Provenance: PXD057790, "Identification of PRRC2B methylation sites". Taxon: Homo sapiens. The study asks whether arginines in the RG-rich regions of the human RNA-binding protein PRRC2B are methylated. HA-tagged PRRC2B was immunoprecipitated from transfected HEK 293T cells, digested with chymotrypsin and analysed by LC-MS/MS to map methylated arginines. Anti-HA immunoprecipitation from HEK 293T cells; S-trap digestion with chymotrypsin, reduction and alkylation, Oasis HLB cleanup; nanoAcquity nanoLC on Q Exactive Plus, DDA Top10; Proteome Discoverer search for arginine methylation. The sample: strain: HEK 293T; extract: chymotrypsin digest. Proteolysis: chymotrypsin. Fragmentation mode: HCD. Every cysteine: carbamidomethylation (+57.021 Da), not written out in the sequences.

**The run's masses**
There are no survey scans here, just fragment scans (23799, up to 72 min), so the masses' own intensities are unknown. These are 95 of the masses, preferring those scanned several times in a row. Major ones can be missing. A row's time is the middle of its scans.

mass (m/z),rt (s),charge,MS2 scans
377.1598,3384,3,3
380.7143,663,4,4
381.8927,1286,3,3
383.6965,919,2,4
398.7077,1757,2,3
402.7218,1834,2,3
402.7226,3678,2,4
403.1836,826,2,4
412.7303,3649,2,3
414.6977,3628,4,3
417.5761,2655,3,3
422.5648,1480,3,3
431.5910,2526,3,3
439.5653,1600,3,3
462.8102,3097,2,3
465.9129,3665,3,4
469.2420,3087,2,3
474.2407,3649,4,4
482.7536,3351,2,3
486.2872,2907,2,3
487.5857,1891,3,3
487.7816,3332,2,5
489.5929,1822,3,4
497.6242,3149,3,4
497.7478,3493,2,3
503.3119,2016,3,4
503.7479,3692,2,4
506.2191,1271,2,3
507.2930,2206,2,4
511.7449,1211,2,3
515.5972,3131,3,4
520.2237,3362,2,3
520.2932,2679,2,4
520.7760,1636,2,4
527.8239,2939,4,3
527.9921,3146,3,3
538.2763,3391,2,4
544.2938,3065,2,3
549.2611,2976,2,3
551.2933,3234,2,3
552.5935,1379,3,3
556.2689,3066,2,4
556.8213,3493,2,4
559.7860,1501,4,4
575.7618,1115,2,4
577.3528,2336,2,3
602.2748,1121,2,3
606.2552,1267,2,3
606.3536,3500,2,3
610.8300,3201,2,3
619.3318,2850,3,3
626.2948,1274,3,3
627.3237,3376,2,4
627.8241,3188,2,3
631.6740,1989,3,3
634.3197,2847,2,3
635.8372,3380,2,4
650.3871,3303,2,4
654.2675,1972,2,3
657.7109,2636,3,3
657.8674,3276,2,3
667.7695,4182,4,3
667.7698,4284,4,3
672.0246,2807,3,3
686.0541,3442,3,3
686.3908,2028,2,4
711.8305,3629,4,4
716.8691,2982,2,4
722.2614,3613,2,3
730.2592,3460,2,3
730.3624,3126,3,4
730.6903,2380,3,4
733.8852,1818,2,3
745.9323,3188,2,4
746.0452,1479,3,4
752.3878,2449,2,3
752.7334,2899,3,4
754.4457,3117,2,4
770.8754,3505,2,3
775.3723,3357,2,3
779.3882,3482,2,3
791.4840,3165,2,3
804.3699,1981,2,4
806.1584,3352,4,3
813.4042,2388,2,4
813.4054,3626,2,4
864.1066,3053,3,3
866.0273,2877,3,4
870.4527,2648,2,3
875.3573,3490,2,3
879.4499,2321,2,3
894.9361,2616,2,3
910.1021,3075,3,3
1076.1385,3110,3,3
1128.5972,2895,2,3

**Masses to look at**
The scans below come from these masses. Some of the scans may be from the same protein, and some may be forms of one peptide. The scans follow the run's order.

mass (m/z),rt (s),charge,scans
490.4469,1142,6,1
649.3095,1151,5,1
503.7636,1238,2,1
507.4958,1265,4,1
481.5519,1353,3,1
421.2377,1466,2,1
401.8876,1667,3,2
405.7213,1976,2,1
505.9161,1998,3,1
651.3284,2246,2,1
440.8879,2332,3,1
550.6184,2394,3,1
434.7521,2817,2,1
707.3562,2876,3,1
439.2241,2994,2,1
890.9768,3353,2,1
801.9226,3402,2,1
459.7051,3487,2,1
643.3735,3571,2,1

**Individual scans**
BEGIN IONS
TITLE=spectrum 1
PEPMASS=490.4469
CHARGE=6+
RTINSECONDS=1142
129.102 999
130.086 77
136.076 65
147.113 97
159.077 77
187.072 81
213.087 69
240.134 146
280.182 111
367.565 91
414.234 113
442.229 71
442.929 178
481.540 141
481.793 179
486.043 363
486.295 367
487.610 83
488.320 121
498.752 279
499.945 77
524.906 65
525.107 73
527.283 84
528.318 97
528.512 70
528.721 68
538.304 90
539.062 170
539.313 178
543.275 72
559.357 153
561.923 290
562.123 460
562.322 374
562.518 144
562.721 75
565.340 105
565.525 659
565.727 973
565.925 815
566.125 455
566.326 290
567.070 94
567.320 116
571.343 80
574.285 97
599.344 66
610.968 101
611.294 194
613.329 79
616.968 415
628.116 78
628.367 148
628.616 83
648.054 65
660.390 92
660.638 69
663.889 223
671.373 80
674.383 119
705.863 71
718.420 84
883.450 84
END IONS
Rank 1: unidentified

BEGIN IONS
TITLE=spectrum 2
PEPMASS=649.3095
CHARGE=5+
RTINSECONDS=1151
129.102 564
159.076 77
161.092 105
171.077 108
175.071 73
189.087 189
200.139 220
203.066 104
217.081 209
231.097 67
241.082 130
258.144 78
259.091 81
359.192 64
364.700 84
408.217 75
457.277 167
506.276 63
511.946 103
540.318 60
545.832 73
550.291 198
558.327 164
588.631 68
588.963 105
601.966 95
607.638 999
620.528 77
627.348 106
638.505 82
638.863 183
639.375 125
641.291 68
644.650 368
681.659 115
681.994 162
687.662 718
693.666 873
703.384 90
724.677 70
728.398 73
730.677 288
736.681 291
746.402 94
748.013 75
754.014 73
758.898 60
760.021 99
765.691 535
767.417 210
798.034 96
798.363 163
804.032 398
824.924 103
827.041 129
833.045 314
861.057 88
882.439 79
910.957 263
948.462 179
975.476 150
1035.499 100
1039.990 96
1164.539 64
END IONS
Rank 1: AKTGVTSTSDSEEEGDDQEGEKKRKGGRNF
Conf.: very high
Matched peaks: 159.076: TG internal, 161.092: TS-CO internal, 171.077: TS-H2O internal, 175.071: SD-CO internal, 189.087: TS internal, 200.139: b(2)+, 203.066: SD internal, 217.081: SE internal, 231.097: EE-CO internal, 241.082: EE-H2O internal, 258.144: EK internal, 259.091: EE internal, 359.192: TGVT internal, 364.700: b(8)-H2O++, 408.217: b(9)-H2O++, 457.277: b(5)+, 511.946: y(13)+++, 540.318: b(6)-H2O+, 545.832: y(9)++, 550.291: y(14)+++, 558.327: b(6)+, 588.631: y(15)+++, 588.963: y(15)+++ isotope, 607.638: y(16)+++, 627.348: b(7)-H2O+, 638.863: y(11)++, 693.666: y(18)+++, 703.384: y(12)++, 728.398: b(8)-H2O+, 736.681: y(19)+++, 746.402: b(8)+, 758.898: y(13)-NH3++, 765.691: y(20)+++, 767.417: y(13)++, 804.032: y(21)+++, 824.924: y(14)++, 833.045: y(22)+++, 882.439: y(15)++, 910.957: y(16)++, 948.462: b(10)+, 975.476: y(17)++, 1035.499: b(11)+, 1039.990: y(18)++, 1164.539: b(12)+

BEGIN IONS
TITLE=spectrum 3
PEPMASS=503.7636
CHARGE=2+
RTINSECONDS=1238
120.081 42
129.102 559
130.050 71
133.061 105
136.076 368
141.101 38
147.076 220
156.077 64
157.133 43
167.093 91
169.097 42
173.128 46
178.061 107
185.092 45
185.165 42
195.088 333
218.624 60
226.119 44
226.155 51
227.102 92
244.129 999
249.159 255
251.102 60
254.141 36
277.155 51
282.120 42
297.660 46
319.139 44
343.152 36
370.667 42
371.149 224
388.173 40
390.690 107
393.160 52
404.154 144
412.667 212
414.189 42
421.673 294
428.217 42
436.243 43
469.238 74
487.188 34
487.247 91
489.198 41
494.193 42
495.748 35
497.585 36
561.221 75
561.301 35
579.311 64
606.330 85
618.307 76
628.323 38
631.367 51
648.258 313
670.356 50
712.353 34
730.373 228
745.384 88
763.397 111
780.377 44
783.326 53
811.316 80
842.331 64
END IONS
Rank 1: YIKSSPSPQ
Conf.: very high
Matched peaks: 130.050: y(1)-NH3+, 136.076: Imm-Y, 147.076: y(1)+, 226.119: y(2)-H2O+, 227.102: y(2)-NH3+, 244.129: y(2)+, 249.159: a(2)+, 277.155: b(2)+, 428.217: y(4)+, 561.301: b(5)-H2O+, 579.311: b(5)+, 730.373: y(7)+, 745.384: b(7)-H2O+, 763.397: b(7)+

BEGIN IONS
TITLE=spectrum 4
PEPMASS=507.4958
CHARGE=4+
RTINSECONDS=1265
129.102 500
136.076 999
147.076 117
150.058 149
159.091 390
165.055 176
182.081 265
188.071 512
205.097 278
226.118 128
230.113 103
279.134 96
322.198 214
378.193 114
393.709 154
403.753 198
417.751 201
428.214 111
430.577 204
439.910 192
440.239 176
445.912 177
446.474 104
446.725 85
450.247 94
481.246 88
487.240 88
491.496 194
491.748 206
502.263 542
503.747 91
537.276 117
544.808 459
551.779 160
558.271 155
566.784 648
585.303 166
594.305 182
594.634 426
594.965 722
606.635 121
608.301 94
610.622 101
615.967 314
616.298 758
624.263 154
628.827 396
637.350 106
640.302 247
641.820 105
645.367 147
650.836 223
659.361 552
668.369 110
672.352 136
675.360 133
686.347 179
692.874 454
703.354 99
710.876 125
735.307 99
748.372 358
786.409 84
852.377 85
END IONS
Rank 1: KKN(+0.98)EVADYEATTFSIFY
Conf.: very low
Matched peaks: 129.102: b(2)++, 136.076: Imm-Y, 182.081: y(1)+, 393.709: b(7)++, 615.967: b(16)+++, 786.409: b(7)+

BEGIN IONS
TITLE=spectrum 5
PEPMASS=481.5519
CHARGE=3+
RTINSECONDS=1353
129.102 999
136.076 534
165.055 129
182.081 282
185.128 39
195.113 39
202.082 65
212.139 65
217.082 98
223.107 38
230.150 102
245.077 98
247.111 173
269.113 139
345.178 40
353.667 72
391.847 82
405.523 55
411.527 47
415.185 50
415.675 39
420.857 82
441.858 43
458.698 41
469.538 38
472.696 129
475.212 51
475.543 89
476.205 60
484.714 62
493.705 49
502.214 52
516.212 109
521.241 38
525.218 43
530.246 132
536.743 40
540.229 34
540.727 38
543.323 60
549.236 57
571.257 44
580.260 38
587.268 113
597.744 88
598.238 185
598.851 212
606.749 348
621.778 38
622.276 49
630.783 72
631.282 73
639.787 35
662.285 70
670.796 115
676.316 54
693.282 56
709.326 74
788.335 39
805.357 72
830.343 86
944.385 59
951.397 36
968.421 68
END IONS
Rank 1: TKDEYERHNSY via the M+1 peak
Conf.: very high
Matched peaks: 136.076: Imm-Y, 182.081: y(1)+, 202.082: NS internal, 212.139: b(2)-H2O+, 217.082: DE-CO internal, 230.150: b(2)+, 245.077: DE internal, 269.113: y(2)+, 345.178: b(3)+, 475.212: prec-H2O+++, 475.543: prec-NH3+++, 476.205: y(7)-NH3++, 484.714: y(7)++, 521.241: b(8)-H2O++, 530.246: b(8)++, 540.229: y(8)-H2O++, 540.727: y(8)-NH3++, 549.236: y(8)++, 587.268: b(9)++, 597.744: y(9)-H2O++, 598.238: y(9)-NH3++, 606.749: y(9)++, 621.778: b(10)-H2O++, 622.276: b(10)-NH3++, 630.783: b(10)++, 631.282: b(10)++ isotope, 662.285: y(10)-NH3++, 670.796: y(10)++, 676.316: y(5)+, 788.335: y(6)-NH3+, 805.357: y(6)+, 951.397: y(7)-NH3+, 968.421: y(7)+

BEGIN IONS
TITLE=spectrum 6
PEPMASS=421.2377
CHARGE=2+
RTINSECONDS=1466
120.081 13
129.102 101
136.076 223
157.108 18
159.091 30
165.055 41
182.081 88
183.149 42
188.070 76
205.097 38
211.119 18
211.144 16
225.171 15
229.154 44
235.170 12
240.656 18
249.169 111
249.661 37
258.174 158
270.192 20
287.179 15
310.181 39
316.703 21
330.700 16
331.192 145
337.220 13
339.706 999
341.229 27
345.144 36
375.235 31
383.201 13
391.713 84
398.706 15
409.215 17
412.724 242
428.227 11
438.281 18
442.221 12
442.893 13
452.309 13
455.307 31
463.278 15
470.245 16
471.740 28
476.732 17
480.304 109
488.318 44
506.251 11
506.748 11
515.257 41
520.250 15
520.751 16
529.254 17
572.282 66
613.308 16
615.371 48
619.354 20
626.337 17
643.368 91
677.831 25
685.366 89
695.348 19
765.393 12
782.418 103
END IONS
Rank 1: RLAPAQW
Conf.: high
Matched peaks: 159.091: Imm-W, 205.097: y(1)+, 270.192: b(2)+, 341.229: b(3)+, 412.724: prec-NH3++, 438.281: b(4)+, 572.282: y(5)+, 685.366: y(6)+

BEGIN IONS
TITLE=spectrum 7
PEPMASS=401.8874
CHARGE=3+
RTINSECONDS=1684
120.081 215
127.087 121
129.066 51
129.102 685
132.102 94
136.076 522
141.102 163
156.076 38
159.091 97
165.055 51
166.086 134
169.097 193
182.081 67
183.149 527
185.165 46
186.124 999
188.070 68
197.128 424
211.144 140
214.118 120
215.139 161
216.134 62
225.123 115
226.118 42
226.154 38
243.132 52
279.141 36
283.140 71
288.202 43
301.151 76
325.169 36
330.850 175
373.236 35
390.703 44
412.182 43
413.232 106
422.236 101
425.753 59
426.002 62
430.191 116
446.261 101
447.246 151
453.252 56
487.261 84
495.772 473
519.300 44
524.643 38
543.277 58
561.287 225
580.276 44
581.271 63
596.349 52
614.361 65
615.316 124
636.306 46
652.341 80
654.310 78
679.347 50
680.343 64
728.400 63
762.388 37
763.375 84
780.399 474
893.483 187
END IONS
Rank 1: NVPIQDRSKF
Conf.: very high
Matched peaks: 120.081: Imm-F, 166.086: y(1)+, 186.124: a(2)+, 214.118: b(2)+, 330.850: y(8)+++, 390.703: y(6)++, 447.246: y(7)++, 487.261: y(8)-NH3++, 495.772: y(8)++, 519.300: y(4)-H2O+, 652.341: y(5)+, 762.388: y(6)-H2O+, 763.375: y(6)-NH3+, 780.399: y(6)+, 893.483: y(7)+

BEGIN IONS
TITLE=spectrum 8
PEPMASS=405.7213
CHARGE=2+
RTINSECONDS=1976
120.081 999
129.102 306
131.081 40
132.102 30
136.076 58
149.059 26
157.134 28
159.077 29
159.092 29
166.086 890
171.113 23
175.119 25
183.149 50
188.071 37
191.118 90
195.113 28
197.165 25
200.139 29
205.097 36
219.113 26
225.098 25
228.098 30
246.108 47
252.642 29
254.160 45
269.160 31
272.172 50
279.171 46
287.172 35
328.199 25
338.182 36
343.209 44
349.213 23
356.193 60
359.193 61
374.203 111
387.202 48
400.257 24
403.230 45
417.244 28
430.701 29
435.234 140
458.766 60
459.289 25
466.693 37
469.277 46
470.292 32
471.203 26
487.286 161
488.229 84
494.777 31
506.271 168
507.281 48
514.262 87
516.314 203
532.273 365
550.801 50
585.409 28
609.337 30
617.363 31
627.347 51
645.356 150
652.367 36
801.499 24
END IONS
Rank 1: SAKSSALF
Conf.: moderate
Matched peaks: 120.081: Imm-F, 131.081: a(2)+, 159.077: b(2)+, 166.086: y(1)+, 200.139: AK internal, 228.098: SSA-H2O internal, 246.108: SSA internal, 269.160: b(3)-H2O+, 279.171: y(2)+, 287.172: b(3)+, 356.193: b(4)-H2O+, 359.193: SSAL internal, 374.203: b(4)+, 514.262: b(6)-H2O+, 532.273: b(6)+, 617.363: a(7)+, 627.347: b(7)-H2O+, 645.356: b(7)+, 652.367: y(6)+

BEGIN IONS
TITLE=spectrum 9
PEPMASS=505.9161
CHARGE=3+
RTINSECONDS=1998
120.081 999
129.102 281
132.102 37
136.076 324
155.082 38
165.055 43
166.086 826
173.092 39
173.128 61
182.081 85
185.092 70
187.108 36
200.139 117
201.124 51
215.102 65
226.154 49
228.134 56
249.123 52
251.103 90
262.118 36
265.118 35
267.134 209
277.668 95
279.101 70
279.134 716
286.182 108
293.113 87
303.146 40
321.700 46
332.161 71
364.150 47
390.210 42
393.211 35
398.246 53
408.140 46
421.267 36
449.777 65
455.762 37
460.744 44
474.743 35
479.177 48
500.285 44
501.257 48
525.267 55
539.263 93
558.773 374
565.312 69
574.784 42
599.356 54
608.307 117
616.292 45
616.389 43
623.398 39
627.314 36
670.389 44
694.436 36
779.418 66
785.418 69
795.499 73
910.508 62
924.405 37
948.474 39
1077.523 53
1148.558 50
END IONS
Rank 1: KKNEVADYEATTF
Conf.: very high
Matched peaks: 120.081: Imm-F, 129.102: b(2)++, 136.076: Imm-Y, 155.082: AT-H2O internal, 166.086: y(1)+, 173.092: AT internal, 249.123: y(2)-H2O+, 265.118: YE-CO internal, 267.134: y(2)+, 293.113: YE internal, 364.150: YEA internal, 393.211: b(7)++, 408.140: DYE internal, 474.743: b(8)++, 479.177: ADYE internal, 500.285: b(4)+, 539.263: b(9)++, 574.784: b(10)++, 599.356: b(5)+, 670.389: b(6)+, 785.418: b(7)+, 948.474: b(8)+, 1077.523: b(9)+, 1148.558: b(10)+

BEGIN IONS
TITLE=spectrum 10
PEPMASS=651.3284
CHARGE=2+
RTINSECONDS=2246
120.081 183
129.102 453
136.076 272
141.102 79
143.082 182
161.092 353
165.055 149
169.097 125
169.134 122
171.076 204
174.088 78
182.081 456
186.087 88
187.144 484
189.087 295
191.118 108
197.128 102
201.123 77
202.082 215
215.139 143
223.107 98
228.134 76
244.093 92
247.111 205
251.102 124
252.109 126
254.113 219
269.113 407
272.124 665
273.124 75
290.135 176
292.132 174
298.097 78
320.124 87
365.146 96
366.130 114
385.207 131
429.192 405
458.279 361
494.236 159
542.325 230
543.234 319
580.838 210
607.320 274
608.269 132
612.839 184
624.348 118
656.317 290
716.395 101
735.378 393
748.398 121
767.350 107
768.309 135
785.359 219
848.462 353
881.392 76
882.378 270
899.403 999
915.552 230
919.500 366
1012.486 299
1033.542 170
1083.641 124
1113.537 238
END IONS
Rank 1: GAVEHLQLANSY
Conf.: very high
Matched peaks: 136.076: Imm-Y, 182.081: y(1)+, 228.134: b(3)+, 251.102: y(2)-H2O+, 269.113: y(2)+, 365.146: y(3)-H2O+, 366.130: y(3)-NH3+, 494.236: b(5)+, 607.320: b(6)+, 735.378: b(7)+, 848.462: b(8)+, 919.500: b(9)+, 1033.542: b(10)+

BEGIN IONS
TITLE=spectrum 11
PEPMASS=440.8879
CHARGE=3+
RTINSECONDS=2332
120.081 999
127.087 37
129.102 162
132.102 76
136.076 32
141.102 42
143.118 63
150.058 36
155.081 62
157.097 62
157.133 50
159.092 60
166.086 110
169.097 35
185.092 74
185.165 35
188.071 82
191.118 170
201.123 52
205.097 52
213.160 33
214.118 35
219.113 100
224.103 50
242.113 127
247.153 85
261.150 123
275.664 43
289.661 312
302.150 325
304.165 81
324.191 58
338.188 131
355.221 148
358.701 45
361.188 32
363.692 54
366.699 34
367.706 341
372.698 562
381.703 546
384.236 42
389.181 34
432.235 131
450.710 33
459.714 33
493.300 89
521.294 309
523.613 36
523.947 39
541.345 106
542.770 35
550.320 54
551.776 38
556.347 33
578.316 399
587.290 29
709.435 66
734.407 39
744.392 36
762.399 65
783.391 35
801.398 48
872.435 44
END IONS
Rank 1: FAALGPHTHSPW
Conf.: very high
Matched peaks: 120.081: Imm-F, 159.092: Imm-W, 191.118: a(2)+, 205.097: y(1)+, 219.113: b(2)+, 302.150: y(2)+, 389.181: y(3)+, 450.710: y(8)-H2O++, 459.714: y(8)++, 542.770: y(10)-H2O++, 551.776: y(10)++, 587.290: y(11)++

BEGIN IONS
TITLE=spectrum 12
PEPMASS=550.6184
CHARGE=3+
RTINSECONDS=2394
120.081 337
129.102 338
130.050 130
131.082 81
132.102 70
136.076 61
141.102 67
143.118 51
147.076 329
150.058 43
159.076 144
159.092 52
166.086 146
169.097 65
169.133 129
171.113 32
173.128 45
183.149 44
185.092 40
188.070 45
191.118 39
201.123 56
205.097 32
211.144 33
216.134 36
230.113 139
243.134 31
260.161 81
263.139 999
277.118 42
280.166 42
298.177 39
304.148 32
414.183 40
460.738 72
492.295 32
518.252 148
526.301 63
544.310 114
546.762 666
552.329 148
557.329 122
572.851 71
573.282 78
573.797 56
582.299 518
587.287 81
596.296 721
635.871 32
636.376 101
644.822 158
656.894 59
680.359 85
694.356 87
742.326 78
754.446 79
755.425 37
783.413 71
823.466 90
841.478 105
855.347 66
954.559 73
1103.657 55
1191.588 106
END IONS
Rank 1: ARPQGSSVHDGVPVPF
Conf.: very high
Matched peaks: 120.081: Imm-F, 166.086: y(1)+, 263.139: y(2)+, 460.738: b(9)++, 518.252: b(10)++, 546.762: b(11)++, 587.287: b(12)-H2O++, 596.296: b(12)++, 644.822: b(13)++, 694.356: b(14)++, 783.413: b(8)+, 1191.588: b(12)+

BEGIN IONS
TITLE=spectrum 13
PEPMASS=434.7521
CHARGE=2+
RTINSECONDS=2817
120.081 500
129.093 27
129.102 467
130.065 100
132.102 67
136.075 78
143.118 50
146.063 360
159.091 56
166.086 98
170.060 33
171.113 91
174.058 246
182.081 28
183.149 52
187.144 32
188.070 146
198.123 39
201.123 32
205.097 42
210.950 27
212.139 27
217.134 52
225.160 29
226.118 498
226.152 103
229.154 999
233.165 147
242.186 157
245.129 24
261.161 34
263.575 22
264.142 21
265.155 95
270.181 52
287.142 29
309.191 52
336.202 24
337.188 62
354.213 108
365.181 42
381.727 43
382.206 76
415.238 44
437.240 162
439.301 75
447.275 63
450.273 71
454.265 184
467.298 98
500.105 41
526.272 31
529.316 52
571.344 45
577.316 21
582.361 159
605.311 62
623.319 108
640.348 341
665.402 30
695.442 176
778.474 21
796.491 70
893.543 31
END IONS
Rank 1: (+42.01)-MLKPQPL
Conf.: very high
Matched peaks: 132.102: y(1)+, 146.063: a(1)+, 174.058: b(1)+, 198.123: PQ-CO internal, 226.118: PQ internal, 229.154: y(2)+, 242.186: LK internal, 287.142: b(2)+, 354.213: KPQ internal, 415.238: b(3)+, 437.240: y(4)-NH3+, 454.265: y(4)+, 467.298: LKPQ internal, 582.361: y(5)+, 623.319: b(5)-NH3+, 640.348: b(5)+, 695.442: y(6)+

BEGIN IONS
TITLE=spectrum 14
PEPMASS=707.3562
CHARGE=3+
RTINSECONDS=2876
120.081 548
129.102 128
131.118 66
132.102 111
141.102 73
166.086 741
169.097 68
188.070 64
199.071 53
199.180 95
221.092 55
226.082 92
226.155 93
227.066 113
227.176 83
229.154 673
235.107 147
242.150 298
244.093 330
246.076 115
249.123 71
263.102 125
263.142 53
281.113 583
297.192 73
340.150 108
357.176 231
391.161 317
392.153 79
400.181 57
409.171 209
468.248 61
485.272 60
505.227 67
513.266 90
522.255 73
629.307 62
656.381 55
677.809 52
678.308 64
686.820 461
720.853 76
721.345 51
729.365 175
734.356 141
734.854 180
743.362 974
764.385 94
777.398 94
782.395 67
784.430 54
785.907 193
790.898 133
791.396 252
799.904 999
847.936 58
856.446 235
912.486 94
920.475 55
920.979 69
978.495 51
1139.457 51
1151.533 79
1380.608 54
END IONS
Rank 1: APKGSSKQQSEEDLLLQDF
Conf.: very high
Matched peaks: 120.081: Imm-F, 141.102: a(2)+, 166.086: y(1)+, 169.097: b(2)+, 199.180: LL-CO internal, 226.155: PK internal, 227.176: LL internal, 242.150: LQ internal, 244.093: QD internal, 263.102: y(2)-H2O+, 281.113: y(2)+, 297.192: b(3)+, 357.176: LQD internal, 391.161: y(3)-H2O+, 409.171: y(3)+, 505.227: y(4)-NH3+, 522.255: y(4)+, 629.307: b(12)++, 677.809: b(13)-H2O++, 678.308: b(13)-NH3++, 686.820: b(13)++, 734.356: b(14)-H2O++, 734.854: b(14)-NH3++, 743.362: b(14)++, 784.430: b(8)+, 790.898: b(15)-H2O++, 791.396: b(15)-NH3++, 799.904: b(15)++, 847.936: b(16)-NH3++, 856.446: b(16)++, 912.486: b(9)+, 920.475: b(17)++, 920.979: b(17)++ isotope

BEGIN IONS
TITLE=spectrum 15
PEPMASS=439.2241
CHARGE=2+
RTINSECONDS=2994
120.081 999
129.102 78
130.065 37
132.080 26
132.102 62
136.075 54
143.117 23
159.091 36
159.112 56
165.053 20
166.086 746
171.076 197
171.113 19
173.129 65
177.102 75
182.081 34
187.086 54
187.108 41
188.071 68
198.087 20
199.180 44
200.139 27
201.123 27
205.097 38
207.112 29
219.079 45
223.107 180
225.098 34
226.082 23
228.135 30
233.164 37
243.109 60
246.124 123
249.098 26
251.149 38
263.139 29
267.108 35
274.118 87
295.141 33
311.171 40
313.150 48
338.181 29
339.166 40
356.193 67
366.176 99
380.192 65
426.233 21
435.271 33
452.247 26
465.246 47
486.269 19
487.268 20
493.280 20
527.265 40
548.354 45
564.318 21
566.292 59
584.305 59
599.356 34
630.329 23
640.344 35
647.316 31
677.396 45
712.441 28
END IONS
Rank 1: QNILDAGF
Conf.: high
Matched peaks: 120.081: Imm-F, 166.086: y(1)+, 200.139: NI-CO internal, 205.097: y(2)-H2O+, 223.107: y(2)+, 225.098: b(2)-H2O+, 226.082: b(2)-NH3+, 228.135: NI internal, 243.109: b(2)+, 338.181: b(3)-H2O+, 339.166: b(3)-NH3+, 356.193: b(3)+, 452.247: b(4)-NH3+, 566.292: b(5)-H2O+, 584.305: b(5)+

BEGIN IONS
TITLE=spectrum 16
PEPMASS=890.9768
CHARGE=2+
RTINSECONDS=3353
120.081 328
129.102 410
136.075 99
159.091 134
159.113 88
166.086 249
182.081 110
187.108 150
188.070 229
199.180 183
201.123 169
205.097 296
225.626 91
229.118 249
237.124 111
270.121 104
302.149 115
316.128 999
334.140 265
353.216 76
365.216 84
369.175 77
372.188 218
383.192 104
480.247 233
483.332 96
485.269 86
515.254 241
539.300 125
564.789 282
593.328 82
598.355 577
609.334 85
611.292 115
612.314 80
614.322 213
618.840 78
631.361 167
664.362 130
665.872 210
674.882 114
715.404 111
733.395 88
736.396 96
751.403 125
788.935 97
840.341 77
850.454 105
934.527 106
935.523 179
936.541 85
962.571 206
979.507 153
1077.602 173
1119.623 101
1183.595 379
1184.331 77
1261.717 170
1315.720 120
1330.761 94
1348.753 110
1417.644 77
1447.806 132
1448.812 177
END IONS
Rank 1: LLKQDPPGIDLASVEW
Conf.: very high
Matched peaks: 159.091: Imm-W, 159.113: SV-CO internal, 187.108: SV internal, 199.180: a(2)+, 201.123: ID-CO internal, 205.097: y(1)+, 229.118: ID internal, 316.128: y(2)-H2O+, 334.140: y(2)+, 365.216: PPGI internal, 372.188: KQD internal, 383.192: PGID internal, 480.247: PPGID internal, 483.332: b(4)+, 485.269: LKQD internal, 539.300: b(10)++, 593.328: PPGIDL internal, 598.355: b(5)+, 631.361: b(12)++, 665.872: b(13)-H2O++, 674.882: b(13)++, 715.404: b(14)-H2O++, 788.935: b(15)++, 962.571: b(9)+, 1077.602: b(10)+, 1183.595: y(11)+, 1261.717: b(12)+, 1348.753: b(13)+, 1447.806: b(14)+, 1448.812: b(14)+ isotope

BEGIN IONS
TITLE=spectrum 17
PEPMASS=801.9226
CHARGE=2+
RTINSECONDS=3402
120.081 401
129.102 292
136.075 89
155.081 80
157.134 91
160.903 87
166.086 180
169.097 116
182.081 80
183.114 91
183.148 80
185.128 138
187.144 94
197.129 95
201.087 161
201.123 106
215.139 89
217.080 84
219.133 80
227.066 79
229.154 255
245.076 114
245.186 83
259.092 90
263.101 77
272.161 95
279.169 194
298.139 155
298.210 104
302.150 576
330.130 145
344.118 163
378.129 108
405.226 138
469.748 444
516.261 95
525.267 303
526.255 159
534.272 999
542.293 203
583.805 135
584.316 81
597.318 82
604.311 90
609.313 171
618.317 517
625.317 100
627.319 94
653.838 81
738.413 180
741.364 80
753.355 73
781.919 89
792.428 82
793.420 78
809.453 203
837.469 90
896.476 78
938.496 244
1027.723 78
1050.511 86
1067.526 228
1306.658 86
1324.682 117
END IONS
Rank 1: QAKDVPVAEEVSALF
Conf.: very high
Matched peaks: 120.081: Imm-F, 157.134: AL-CO internal, 166.086: y(1)+, 185.128: AL internal, 197.129: VP internal, 201.087: AE internal, 259.092: EE internal, 272.161: SAL internal, 279.169: y(2)+, 330.130: AEE internal, 405.226: b(8)++, 469.748: b(9)++, 525.267: b(5)-NH3+, 534.272: b(10)++, 542.293: b(5)+, 583.805: b(11)++, 618.317: b(12)-H2O++, 625.317: PVAEEV internal, 627.319: b(12)++, 653.838: b(13)-H2O++, 738.413: b(7)+, 792.428: b(8)-NH3+, 793.420: prec-NH3++, 809.453: b(8)+, 938.496: b(9)+, 1050.511: b(10)-NH3+, 1067.526: b(10)+, 1306.658: b(13)-H2O+, 1324.682: b(13)+

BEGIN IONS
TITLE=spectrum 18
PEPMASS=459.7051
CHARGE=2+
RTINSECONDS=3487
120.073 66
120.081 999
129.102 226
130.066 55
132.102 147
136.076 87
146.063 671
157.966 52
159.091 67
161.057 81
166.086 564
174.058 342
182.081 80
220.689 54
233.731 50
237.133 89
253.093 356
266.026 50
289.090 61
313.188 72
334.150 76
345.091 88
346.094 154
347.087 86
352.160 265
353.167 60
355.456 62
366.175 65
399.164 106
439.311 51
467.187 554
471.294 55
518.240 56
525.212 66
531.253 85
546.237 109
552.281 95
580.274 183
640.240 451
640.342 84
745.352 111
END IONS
Rank 1: (+42.01)-MDVHDLF
Conf.: very high
Matched peaks: 120.081: Imm-F, 146.063: a(1)+, 166.086: y(1)+, 174.058: b(1)+, 237.133: VH internal, 253.093: HD internal, 352.160: DVH internal, 366.175: HDL internal, 467.187: DVHD internal, 525.212: b(4)+, 531.253: y(4)+, 640.240: b(5)+, 745.352: y(6)+

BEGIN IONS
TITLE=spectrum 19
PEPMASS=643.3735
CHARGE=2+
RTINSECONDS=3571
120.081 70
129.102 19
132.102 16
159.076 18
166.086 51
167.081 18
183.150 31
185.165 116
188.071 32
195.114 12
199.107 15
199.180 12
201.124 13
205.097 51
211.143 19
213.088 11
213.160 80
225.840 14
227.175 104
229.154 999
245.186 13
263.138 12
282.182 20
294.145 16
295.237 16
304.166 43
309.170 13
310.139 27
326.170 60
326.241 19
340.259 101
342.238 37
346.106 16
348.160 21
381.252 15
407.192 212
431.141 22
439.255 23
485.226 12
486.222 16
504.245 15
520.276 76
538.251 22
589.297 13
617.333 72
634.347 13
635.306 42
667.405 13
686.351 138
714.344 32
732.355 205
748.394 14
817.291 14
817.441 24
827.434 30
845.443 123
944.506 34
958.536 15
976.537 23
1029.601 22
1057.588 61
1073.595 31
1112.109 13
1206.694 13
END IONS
Rank 1: VLPPPDPLDLPL
Conf.: high
Matched peaks: 132.102: y(1)+, 185.165: a(2)+, 195.114: PP internal, 211.143: y(2)-H2O+, 213.088: PD internal, 213.160: b(2)+, 229.154: y(2)+, 310.139: PPD internal, 326.170: DPL internal, 342.238: y(3)+, 407.192: PPPD internal, 439.255: y(4)-H2O+, 504.245: PPPDP internal, 520.276: PPDPL internal, 538.251: PDPLD internal, 617.333: PPPDPL internal, 635.306: PPDPLD internal, 667.405: y(6)+, 944.506: b(9)+, 958.536: y(9)-H2O+, 976.537: y(9)+, 1029.601: a(10)+, 1057.588: b(10)+, 1073.595: y(10)+

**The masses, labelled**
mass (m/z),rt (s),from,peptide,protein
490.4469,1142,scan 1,unknown,-
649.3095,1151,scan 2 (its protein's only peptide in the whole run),AKTGVTSTSDSEEEGDDQEGEKKRKGGRNF,PSIP1 (rests on one peptide)
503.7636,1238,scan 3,YIKSSPSPQ,AP3D1
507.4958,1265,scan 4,KKN(+0.98)EVADYEATTFSIFY (only a guess),"SSR3, if the peptide is right"
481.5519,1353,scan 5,TKDEYERHNSY via the M+1 peak,-
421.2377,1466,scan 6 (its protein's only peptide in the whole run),RLAPAQW,S1PR4 (rests on one peptide)
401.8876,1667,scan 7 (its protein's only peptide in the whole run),NVPIQDRSKF,MRPL50 (rests on one peptide)
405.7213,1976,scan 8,SAKSSALF (uncertain),"SSR3, if the peptide is right"
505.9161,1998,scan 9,KKNEVADYEATTF,SSR3
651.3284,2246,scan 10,GAVEHLQLANSY,LMF2
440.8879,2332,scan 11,FAALGPHTHSPW,LMF2
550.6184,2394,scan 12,ARPQGSSVHDGVPVPF,AP3D1
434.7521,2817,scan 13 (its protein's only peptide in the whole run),(+42.01)-MLKPQPL,ATXN2L (rests on one peptide)
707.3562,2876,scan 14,APKGSSKQQSEEDLLLQDF,SSR3
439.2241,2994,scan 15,QNILDAGF,DDX52
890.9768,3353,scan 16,LLKQDPPGIDLASVEW,DDX52
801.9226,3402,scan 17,QAKDVPVAEEVSALF,AP3D1
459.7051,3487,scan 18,(+42.01)-MDVHDLF,DDX52
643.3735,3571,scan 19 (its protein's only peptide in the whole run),VLPPPDPLDLPL,SKIC2 (rests on one peptide)

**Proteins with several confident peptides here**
- Scans 3, 12 and 17: 3 peptides of AP-3 complex subunit delta-1 (AP3D1, O14617). These scans cover residues 586-600, 682-690 and 977-992 of its 1153 residues.
- Scans 9 and 14: 2 peptides of Translocon-associated protein subunit gamma (SSR3, Q9UNL2). These scans cover residues 2-20 and 124-136 of its 185 residues. Scans 4 and 8 may belong here too.
- Scans 10 and 11: 2 peptides of Lipase maturation factor 2 (LMF2, Q9BU23). These scans cover residues 441-452 and 510-521 of its 707 residues.
- Scans 15, 16 and 18: 3 peptides of Probable ATP-dependent RNA helicase DDX52 (DDX52, Q9Y2R4). These scans cover residues 1-7, 178-185 and 299-314 of its 599 residues.